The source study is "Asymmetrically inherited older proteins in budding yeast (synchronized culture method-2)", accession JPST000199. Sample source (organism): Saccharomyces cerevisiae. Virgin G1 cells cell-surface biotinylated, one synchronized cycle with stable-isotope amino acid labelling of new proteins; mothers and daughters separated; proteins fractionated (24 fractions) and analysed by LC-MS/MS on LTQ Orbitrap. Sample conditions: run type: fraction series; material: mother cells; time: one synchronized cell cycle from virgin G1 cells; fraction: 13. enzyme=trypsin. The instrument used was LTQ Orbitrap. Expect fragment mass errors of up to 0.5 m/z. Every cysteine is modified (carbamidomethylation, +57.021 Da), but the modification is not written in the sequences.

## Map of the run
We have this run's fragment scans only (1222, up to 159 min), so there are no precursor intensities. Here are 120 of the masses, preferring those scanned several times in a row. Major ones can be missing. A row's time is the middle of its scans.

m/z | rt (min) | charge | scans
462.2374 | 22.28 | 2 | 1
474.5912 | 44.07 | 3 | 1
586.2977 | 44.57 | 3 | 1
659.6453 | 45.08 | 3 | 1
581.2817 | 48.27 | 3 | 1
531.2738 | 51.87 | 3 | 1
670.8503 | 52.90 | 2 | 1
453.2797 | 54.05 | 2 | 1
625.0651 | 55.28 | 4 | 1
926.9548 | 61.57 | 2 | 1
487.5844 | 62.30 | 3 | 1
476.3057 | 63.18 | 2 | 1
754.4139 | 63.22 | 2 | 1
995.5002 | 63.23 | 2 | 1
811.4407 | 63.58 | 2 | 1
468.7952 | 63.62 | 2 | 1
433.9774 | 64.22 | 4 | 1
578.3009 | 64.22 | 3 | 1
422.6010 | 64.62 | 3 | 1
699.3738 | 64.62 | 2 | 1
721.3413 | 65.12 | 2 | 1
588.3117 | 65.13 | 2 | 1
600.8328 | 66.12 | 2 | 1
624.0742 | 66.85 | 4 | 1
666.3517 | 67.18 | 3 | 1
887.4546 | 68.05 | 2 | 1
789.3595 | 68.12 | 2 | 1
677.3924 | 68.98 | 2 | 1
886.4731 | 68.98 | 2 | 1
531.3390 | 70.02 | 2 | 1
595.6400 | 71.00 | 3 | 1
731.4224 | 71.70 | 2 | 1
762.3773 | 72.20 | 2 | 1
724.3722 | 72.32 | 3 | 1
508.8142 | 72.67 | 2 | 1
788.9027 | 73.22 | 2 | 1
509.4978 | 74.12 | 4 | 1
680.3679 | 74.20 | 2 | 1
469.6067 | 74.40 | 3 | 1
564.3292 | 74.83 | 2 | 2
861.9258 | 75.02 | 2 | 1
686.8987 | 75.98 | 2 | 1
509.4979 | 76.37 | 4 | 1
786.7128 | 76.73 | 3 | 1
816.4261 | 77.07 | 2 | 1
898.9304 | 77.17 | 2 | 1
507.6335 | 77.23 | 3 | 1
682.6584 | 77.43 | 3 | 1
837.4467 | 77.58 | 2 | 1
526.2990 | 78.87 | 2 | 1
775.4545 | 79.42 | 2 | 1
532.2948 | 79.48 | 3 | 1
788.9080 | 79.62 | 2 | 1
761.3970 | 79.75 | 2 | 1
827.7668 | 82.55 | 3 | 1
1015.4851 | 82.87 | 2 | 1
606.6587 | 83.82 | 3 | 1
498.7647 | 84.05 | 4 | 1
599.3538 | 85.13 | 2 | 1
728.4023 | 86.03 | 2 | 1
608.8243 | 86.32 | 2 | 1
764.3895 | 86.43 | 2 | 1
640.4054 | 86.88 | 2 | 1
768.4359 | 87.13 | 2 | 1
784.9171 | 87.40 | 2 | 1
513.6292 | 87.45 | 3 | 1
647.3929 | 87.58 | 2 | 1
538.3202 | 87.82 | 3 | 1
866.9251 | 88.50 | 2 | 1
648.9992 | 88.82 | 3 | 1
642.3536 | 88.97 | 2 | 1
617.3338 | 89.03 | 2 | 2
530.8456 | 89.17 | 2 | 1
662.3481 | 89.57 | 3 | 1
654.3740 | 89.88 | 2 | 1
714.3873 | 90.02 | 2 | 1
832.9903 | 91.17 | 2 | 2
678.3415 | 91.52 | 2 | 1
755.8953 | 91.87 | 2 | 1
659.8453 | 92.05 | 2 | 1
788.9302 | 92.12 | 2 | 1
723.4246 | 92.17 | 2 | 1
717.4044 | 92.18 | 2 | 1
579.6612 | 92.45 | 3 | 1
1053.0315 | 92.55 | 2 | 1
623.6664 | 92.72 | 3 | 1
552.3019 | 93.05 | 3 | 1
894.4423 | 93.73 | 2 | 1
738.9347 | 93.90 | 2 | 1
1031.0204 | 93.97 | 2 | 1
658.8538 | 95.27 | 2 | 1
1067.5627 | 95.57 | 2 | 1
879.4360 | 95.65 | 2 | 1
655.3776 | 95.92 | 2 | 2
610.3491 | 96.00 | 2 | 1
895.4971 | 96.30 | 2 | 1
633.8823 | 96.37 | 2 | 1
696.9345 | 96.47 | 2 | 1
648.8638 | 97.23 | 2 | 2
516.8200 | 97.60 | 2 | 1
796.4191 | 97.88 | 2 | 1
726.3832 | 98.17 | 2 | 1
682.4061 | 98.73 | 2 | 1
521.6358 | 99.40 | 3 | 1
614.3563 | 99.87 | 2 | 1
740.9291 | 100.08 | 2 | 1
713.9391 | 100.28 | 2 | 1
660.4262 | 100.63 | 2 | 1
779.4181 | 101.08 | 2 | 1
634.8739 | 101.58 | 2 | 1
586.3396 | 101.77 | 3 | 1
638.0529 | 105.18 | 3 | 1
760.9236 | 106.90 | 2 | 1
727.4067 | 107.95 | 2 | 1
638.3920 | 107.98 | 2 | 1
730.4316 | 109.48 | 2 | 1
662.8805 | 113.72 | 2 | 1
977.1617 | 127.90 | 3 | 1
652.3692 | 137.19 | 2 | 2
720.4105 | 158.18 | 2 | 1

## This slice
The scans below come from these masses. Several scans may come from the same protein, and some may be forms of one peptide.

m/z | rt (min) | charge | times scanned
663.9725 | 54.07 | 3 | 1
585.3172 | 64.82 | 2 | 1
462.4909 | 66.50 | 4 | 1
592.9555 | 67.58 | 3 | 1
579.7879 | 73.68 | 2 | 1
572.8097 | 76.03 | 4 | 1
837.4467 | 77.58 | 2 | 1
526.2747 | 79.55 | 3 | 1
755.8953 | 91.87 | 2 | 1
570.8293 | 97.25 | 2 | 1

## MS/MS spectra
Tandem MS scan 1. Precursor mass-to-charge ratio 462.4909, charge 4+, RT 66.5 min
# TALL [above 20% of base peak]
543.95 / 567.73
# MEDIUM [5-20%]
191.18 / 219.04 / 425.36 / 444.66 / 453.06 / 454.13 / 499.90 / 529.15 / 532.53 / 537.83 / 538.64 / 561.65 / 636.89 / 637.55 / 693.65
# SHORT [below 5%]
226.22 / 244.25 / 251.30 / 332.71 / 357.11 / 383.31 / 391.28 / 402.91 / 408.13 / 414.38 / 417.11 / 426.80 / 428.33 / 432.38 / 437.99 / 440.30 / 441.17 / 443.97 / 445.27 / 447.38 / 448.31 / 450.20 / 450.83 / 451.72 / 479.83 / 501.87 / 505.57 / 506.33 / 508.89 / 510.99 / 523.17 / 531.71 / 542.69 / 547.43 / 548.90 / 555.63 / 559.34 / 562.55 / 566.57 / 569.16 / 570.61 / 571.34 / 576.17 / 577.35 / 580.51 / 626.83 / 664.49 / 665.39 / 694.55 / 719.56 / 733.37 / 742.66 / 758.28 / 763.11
Annotation:
- 191.18: a2
- 219.04: b2
- 425.36: y12^3 or y8^2
- 440.30: y4
- 441.17: y4 13C
- 454.13: y9^2
- 510.99: y10^2
- 537.83: y15-H2O^3
- 543.95: y15^3
- 636.89: y12^2
- 664.49: y6
- 665.39: y6 13C
- 693.65: y13^2
Peptide matches:
* FANEIHDIGSVSHSLSK[+6.0201]: confident
From: Serine/threonine-protein kinase PSK2 (PSK2, Q08217)

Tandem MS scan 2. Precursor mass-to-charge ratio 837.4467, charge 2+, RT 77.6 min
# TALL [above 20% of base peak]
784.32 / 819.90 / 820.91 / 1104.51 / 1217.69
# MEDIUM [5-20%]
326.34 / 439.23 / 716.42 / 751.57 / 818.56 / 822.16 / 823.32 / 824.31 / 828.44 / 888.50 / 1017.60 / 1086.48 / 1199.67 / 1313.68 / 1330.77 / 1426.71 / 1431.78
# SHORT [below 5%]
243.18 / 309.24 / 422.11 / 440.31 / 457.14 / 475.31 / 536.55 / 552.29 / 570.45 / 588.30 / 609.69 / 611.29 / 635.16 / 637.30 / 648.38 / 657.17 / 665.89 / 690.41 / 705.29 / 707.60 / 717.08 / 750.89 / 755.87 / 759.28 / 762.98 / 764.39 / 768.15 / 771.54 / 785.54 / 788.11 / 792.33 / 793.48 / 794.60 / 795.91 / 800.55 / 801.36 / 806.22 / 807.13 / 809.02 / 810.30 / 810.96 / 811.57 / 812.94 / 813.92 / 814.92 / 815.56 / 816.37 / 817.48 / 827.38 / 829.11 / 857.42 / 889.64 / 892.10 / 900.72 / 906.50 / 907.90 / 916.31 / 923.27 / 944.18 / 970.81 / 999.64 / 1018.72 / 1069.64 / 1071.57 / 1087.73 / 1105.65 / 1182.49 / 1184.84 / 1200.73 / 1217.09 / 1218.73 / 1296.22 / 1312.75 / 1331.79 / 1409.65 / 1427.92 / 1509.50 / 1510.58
Annotation:
- 439.23: b4-H2O
- 475.31: y4
- 588.30: y5
- 716.42: y12^2
- 751.57: y6
- 764.39: b13^2
- 771.54: y13-H2O^2
- 828.44: precursor-H2O^2
- 888.50: y7
- 889.64: y7 13C
- 1017.60: y8
- 1018.72: y8 13C
- 1104.51: y9
- 1105.65: y9 13C
- 1199.67: b10
- 1217.69: y10
- 1218.73: y10 13C
- 1330.77: y11
- 1331.79: y11 13C
- 1426.71: b12
- 1431.78: y12
Peptide matches:
* NQTILSEHYLNITK: confident
From: ATP-dependent RNA helicase HCA4 (HCA4, P20448) (or a close relative)

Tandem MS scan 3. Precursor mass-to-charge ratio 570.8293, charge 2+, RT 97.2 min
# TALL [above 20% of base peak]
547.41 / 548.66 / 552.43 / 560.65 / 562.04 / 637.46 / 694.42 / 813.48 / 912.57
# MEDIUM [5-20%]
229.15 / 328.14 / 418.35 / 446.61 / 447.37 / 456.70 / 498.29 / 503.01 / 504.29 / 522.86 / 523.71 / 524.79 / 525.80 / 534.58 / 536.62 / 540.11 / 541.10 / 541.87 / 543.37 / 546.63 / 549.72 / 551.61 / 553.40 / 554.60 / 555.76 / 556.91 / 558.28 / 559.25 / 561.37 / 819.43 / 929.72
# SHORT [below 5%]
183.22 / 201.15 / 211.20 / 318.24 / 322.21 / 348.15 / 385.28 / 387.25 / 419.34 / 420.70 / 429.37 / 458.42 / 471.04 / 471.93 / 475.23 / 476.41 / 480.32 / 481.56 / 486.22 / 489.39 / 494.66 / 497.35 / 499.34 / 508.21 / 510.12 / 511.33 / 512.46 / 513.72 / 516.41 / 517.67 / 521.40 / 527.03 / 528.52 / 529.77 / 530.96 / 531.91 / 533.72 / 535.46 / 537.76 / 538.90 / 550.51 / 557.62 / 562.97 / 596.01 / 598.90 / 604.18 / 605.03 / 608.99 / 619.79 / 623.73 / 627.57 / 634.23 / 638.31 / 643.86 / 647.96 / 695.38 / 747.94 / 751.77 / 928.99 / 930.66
Annotation: no assignments
Peptide matches: not identified

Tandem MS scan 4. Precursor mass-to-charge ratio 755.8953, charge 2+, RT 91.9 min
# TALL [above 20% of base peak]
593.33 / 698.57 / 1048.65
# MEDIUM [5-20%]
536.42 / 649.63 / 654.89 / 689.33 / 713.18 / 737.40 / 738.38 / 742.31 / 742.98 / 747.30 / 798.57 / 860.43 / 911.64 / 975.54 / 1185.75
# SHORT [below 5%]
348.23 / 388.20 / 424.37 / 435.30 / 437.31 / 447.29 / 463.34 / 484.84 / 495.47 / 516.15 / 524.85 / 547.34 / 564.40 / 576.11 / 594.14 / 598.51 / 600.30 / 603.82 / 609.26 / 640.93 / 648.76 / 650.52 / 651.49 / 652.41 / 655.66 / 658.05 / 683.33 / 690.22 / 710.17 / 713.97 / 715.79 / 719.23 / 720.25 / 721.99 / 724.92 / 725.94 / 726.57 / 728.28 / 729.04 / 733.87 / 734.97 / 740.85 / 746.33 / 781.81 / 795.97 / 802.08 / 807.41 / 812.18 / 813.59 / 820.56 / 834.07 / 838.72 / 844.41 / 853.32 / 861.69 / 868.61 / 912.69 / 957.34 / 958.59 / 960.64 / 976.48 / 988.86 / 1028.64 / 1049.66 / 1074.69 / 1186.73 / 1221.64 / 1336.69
Annotation:
- 463.34: b4
- 524.85: y8^2
- 536.42: y4
- 593.33: y9^2
- 651.49: y5
- 652.41: y5 13C
- 698.57: y11^2
- 747.30: precursor-H2O^2
- 798.57: y6
- 860.43: b7
- 911.64: y7
- 912.69: y7 13C
- 975.54: b8
- 976.48: b8 13C
- 1048.65: y8
- 1049.66: y8 13C
- 1185.75: y9
- 1186.73: y9 13C
Peptide matches:
* DPIHHLFDVYVR: confident
From: Arginine--tRNA ligase, cytoplasmic (YDR341C, Q05506)

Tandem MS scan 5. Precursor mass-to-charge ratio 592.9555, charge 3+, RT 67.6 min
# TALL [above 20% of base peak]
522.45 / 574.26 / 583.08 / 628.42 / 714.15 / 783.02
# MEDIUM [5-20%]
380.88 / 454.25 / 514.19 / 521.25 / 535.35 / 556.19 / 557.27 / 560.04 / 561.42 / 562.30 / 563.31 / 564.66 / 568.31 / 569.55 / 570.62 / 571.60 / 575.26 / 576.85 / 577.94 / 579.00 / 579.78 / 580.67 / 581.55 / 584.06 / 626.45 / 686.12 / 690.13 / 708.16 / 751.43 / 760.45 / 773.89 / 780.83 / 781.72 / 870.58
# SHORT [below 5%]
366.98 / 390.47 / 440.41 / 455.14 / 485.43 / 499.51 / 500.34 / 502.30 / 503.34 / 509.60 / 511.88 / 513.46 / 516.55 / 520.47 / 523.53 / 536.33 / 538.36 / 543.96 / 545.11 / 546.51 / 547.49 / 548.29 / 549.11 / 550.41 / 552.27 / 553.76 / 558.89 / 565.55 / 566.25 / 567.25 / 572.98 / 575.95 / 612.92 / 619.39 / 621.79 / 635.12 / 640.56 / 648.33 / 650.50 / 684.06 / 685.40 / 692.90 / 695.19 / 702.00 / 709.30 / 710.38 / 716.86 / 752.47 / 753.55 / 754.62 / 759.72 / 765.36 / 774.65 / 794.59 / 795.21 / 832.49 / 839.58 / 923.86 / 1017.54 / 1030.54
Annotation:
- 454.25: b8^2
- 522.45: b5 or y13^3
- 560.04: y14^3
- 577.94: y9^2
- 628.42: y10^2
- 760.45: b7
- 783.02: y13^2
- 870.58: y7
- 1017.54: y8
Peptide matches:
* VIGHDTHFLTDCMPK[+6.0201]: confident
From: Glycerol-3-phosphate O-acyltransferase 1 (SCT1, P32784)

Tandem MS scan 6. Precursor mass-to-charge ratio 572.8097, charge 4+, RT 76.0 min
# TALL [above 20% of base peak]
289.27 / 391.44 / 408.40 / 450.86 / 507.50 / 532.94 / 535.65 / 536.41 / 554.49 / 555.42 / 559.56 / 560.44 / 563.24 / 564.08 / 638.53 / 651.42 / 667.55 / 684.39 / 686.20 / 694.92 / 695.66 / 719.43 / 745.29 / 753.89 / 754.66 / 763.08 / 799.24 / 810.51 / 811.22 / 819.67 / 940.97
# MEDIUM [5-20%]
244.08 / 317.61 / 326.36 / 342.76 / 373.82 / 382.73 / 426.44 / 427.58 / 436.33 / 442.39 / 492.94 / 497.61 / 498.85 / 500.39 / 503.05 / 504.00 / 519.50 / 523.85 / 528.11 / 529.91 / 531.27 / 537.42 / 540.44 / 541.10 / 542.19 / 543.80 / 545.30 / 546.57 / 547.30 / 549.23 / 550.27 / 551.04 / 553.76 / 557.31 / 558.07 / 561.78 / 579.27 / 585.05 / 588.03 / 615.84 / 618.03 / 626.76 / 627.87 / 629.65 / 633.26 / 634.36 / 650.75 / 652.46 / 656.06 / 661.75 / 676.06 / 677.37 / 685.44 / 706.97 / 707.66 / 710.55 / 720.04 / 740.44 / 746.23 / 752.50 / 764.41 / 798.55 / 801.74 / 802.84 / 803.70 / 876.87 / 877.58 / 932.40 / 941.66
Annotation:
- 408.40: y3
- 450.86: b8^2
- 507.50: b9^2
- 536.41: y4
- 537.42: y4 13C
- 558.07: b10^2
- 588.03: y10^2
- 634.36: y5-NH3
- 638.53: y11^2
- 651.42: y5
- 652.46: y5 13C
- 676.06: b12^2
- 694.92: y12^2
- 719.43: b13^2
- 763.08: b14^2
- 764.41: y6
- 819.67: b15^2
- 940.97: b17^2
Peptide matches:
* NR[+6.0201]PSDNPLITHVSSIDQLNR[+6.0201]: confident
From: Threonylcarbamoyl-AMP synthase (SUA5, P32579)

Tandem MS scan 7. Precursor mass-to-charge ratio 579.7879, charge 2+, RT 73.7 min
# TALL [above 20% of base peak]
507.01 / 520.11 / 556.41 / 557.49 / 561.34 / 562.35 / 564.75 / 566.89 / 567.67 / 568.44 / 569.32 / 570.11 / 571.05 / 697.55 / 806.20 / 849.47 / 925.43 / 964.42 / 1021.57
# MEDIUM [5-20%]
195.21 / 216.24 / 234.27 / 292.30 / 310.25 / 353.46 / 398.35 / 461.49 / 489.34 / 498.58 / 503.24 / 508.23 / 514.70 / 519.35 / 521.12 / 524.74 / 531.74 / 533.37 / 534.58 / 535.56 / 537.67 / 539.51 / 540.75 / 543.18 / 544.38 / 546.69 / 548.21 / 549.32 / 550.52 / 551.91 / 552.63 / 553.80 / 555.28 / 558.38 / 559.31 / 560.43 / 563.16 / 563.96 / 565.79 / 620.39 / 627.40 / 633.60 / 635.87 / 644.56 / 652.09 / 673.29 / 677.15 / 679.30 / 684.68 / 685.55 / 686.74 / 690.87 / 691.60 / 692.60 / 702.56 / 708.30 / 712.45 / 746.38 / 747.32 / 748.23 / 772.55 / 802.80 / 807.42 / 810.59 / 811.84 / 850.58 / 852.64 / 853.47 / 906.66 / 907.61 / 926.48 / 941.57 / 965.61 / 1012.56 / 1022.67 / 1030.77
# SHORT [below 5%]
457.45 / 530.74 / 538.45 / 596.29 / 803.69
Annotation:
- 195.21: b2
- 310.25: b3
- 539.51: y4
- 571.05: precursor-H2O^2
- 620.39: b5
- 806.20: b6
- 849.47: y6
- 850.58: y6 13C
- 964.42: y7
- 965.61: y7 13C
- 1021.57: y8
- 1022.67: y8 13C
Peptide matches:
* HGDFYWLSK[+6.0201]: confident
From: Transposon Ty2-LR2 Gag-Pol polyprotein (TY2B-LR2, P0C2J5) (or a close relative)

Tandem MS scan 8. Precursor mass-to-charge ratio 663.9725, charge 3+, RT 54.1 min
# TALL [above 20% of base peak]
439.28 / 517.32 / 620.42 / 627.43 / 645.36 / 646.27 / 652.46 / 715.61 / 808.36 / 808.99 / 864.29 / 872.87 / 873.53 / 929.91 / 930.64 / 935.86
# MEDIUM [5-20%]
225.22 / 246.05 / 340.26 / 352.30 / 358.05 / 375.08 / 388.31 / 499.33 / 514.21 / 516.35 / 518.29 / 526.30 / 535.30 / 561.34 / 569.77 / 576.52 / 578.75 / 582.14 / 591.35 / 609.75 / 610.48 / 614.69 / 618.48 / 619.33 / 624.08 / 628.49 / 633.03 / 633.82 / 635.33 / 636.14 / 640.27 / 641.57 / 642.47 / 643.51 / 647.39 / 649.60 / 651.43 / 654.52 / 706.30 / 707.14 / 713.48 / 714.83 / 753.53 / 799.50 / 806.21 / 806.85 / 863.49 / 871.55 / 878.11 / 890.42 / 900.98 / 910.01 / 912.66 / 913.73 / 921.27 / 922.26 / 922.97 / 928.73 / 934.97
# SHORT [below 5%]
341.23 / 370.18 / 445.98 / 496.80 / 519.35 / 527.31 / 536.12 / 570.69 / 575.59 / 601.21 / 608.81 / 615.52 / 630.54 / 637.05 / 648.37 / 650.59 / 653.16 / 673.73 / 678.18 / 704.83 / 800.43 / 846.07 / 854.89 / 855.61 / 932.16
Annotation:
- 246.05: b2
- 375.08: b3
- 514.21: y10^2
- 561.34: b4
- 610.48: b9-H2O^2
- 619.33: b9^2
- 620.42: y16^3
- 635.33: y12^2
- 715.61: y13^2
- 753.53: y8
- 808.36: y14^2
- 872.87: y15^2
- 890.42: y9
- 929.91: y16^2
Peptide matches:
* MNEWCIEHHGNSGLTAK[+6.0201]: confident
From: Oligoribonuclease, mitochondrial (REX2, P54964)

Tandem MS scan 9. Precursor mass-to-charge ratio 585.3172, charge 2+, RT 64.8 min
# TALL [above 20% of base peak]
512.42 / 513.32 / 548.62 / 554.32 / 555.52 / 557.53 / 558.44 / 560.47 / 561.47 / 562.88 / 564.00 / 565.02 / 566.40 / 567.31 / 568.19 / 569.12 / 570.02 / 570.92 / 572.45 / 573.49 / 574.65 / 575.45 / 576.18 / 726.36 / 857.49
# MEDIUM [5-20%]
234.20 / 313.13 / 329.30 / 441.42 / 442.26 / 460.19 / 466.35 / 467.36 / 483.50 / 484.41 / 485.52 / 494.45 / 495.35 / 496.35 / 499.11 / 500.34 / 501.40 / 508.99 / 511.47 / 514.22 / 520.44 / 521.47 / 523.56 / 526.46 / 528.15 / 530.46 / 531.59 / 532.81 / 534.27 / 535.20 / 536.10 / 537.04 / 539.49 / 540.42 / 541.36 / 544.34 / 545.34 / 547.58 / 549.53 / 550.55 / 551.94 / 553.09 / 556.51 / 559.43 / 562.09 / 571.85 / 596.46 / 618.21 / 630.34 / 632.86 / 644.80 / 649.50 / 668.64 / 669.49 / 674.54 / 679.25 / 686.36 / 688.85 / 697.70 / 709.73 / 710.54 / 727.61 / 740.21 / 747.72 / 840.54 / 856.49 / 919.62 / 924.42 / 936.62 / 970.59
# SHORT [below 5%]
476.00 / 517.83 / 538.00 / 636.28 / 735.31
Annotation:
- 313.13: b4
- 442.26: b5-H2O
- 460.19: b5
- 467.36: y4
- 576.18: precursor-H2O^2
- 596.46: y5
- 686.36: b7-NH3
- 710.54: y6
- 857.49: y7
- 970.59: y8
Peptide matches:
* GAAIFNENLSK[+6.0201]: confident
From: m7GpppN-mRNA hydrolase (DCP2, P53550)

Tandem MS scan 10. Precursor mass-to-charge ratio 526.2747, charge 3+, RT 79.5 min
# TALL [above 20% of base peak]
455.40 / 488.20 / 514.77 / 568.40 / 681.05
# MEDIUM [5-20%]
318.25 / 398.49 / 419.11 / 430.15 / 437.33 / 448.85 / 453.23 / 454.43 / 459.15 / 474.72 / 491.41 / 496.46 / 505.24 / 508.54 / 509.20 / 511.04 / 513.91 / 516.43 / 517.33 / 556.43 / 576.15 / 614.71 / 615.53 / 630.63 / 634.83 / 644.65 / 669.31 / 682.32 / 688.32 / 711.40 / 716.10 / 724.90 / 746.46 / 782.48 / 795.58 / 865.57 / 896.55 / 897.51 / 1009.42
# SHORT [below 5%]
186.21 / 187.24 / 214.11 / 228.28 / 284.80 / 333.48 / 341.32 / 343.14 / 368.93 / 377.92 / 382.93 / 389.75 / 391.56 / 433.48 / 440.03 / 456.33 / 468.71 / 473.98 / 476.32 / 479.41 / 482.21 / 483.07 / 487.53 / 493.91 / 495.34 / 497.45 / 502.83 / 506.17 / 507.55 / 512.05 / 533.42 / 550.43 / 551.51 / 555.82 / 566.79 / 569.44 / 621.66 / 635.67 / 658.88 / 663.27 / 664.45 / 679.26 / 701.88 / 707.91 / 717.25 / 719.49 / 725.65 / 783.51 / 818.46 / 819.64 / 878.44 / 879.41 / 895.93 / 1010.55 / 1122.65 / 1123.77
Annotation:
- 318.25: y3
- 430.15: y11^3
- 437.33: y4-H2O
- 455.40: y4
- 456.33: y4 13C
- 459.15: y12^3
- 488.20: y13^3
- 496.46: b9-H2O^2
- 505.24: b9^2
- 568.40: y5
- 569.44: y5 13C
- 644.65: y11^2
- 669.31: b6
- 681.05: y6
- 688.32: y12^2
- 716.10: b13^2
- 782.48: b7
- 783.51: b7 13C
- 795.58: y7
- 896.55: b8
- 897.51: b8 13C
- 1009.42: b9
- 1010.55: b9 13C
- 1122.65: b10
- 1123.77: b10 13C
Peptide matches:
* DSSHELLNILHGNK: confident
From: m7GpppN-mRNA hydrolase (DCP2, P53550)

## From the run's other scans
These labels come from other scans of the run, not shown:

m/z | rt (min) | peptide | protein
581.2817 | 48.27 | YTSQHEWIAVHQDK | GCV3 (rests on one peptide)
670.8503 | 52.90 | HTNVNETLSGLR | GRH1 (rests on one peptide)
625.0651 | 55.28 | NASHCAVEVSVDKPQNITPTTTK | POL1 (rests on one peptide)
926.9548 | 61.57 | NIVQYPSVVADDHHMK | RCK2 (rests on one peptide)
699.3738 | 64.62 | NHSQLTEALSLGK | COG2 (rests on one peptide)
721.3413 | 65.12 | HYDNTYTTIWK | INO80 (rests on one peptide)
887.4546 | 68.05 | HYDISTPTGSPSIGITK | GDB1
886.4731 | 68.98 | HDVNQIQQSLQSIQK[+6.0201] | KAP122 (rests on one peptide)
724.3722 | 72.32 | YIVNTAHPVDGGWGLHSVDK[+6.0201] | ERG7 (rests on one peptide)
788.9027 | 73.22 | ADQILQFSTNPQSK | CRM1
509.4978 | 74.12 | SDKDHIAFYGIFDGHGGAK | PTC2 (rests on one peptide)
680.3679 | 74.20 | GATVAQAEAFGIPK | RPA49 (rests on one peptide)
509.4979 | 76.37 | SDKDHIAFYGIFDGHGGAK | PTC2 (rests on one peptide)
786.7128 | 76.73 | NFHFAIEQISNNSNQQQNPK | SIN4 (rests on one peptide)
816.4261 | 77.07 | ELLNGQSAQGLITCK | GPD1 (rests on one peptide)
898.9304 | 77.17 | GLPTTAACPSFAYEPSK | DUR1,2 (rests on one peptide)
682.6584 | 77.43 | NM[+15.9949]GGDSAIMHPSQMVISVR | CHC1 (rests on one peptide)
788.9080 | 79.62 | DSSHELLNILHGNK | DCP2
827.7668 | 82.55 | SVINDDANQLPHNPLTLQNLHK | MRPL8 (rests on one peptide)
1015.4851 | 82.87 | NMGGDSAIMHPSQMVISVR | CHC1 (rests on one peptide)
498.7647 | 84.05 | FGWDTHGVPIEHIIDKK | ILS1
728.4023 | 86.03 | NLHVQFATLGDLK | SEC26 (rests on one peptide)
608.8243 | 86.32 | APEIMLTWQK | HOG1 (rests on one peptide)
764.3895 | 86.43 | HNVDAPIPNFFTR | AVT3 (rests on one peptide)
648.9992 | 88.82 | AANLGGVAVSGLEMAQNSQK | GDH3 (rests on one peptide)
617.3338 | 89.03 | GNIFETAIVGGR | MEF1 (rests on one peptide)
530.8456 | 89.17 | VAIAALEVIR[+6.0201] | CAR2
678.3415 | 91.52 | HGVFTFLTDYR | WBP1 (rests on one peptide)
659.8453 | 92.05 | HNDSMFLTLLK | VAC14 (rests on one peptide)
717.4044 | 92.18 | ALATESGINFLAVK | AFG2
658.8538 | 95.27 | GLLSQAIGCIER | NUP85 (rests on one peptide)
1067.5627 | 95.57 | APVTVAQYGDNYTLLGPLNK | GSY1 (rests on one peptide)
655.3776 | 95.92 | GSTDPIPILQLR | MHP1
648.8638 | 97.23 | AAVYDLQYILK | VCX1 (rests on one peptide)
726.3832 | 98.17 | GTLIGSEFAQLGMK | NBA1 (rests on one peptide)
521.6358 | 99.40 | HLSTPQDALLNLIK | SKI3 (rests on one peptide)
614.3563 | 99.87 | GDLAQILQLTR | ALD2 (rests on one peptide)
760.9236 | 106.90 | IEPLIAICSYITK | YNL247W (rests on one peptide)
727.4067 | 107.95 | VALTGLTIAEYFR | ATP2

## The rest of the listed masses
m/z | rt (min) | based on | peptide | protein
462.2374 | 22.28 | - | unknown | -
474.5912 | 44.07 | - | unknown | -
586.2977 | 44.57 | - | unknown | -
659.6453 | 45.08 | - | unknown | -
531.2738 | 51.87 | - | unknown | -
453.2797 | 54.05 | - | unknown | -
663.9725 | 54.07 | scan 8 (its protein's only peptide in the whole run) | MNEWCIEHHGNSGLTAK[+6.0201] | REX2 (rests on one peptide)
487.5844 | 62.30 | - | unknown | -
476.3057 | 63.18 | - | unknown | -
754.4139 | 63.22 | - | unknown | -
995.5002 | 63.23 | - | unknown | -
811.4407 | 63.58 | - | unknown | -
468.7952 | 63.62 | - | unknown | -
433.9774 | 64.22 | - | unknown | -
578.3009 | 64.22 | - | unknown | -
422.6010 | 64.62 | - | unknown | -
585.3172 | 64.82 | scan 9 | GAAIFNENLSK[+6.0201] | DCP2
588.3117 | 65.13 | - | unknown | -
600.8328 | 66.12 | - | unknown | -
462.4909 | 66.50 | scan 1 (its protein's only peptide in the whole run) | FANEIHDIGSVSHSLSK[+6.0201] | PSK2 (rests on one peptide)
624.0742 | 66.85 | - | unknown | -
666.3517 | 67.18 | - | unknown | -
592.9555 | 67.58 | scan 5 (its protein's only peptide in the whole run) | VIGHDTHFLTDCMPK[+6.0201] | SCT1 (rests on one peptide)
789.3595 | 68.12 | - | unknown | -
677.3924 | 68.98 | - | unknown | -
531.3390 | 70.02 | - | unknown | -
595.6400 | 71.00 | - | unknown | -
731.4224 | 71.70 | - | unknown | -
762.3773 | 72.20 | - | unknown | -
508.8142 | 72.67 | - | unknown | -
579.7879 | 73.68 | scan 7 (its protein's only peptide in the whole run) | HGDFYWLSK[+6.0201] | TY2B-LR2 (or a close relative) (rests on one peptide)
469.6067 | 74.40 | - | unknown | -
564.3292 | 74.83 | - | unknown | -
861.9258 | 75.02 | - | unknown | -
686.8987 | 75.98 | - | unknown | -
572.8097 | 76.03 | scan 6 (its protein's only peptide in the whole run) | NR[+6.0201]PSDNPLITHVSSIDQLNR[+6.0201] | SUA5 (rests on one peptide)
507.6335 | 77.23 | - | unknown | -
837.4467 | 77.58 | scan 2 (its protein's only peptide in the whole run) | NQTILSEHYLNITK | HCA4 (or a close relative) (rests on one peptide)
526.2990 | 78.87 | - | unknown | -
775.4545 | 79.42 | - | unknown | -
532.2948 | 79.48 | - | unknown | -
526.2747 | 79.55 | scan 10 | DSSHELLNILHGNK | DCP2
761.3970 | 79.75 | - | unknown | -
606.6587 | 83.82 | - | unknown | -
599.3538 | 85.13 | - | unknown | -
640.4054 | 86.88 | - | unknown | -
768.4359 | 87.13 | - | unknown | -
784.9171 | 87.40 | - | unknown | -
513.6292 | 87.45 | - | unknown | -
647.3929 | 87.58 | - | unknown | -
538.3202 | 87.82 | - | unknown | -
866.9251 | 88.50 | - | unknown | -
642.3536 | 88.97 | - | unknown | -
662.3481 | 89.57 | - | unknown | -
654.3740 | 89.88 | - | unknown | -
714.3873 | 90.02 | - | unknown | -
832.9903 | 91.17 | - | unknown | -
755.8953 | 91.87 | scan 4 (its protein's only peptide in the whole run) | DPIHHLFDVYVR | YDR341C (rests on one peptide)
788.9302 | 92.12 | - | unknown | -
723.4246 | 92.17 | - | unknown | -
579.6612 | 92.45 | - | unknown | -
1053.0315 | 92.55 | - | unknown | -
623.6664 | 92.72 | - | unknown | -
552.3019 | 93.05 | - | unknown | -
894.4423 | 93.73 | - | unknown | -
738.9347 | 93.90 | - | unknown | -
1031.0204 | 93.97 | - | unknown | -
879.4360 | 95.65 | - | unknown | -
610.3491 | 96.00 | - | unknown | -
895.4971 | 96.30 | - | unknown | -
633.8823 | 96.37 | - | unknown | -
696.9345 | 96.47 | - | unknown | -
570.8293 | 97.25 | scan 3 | unknown | -
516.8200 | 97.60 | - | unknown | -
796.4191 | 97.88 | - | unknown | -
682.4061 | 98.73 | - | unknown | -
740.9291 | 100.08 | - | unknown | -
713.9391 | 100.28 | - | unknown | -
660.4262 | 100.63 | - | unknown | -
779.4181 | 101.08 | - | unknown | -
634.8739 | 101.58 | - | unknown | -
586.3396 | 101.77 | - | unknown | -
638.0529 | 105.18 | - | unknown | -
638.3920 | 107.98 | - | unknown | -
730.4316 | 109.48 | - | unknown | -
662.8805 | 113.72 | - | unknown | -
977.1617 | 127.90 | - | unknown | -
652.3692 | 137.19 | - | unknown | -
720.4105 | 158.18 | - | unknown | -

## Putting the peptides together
- Scans 9 and 10: 2 peptides of m7GpppN-mRNA hydrolase (DCP2, P53550). These scans cover residues 107-117 and 892-905 of its 970 residues.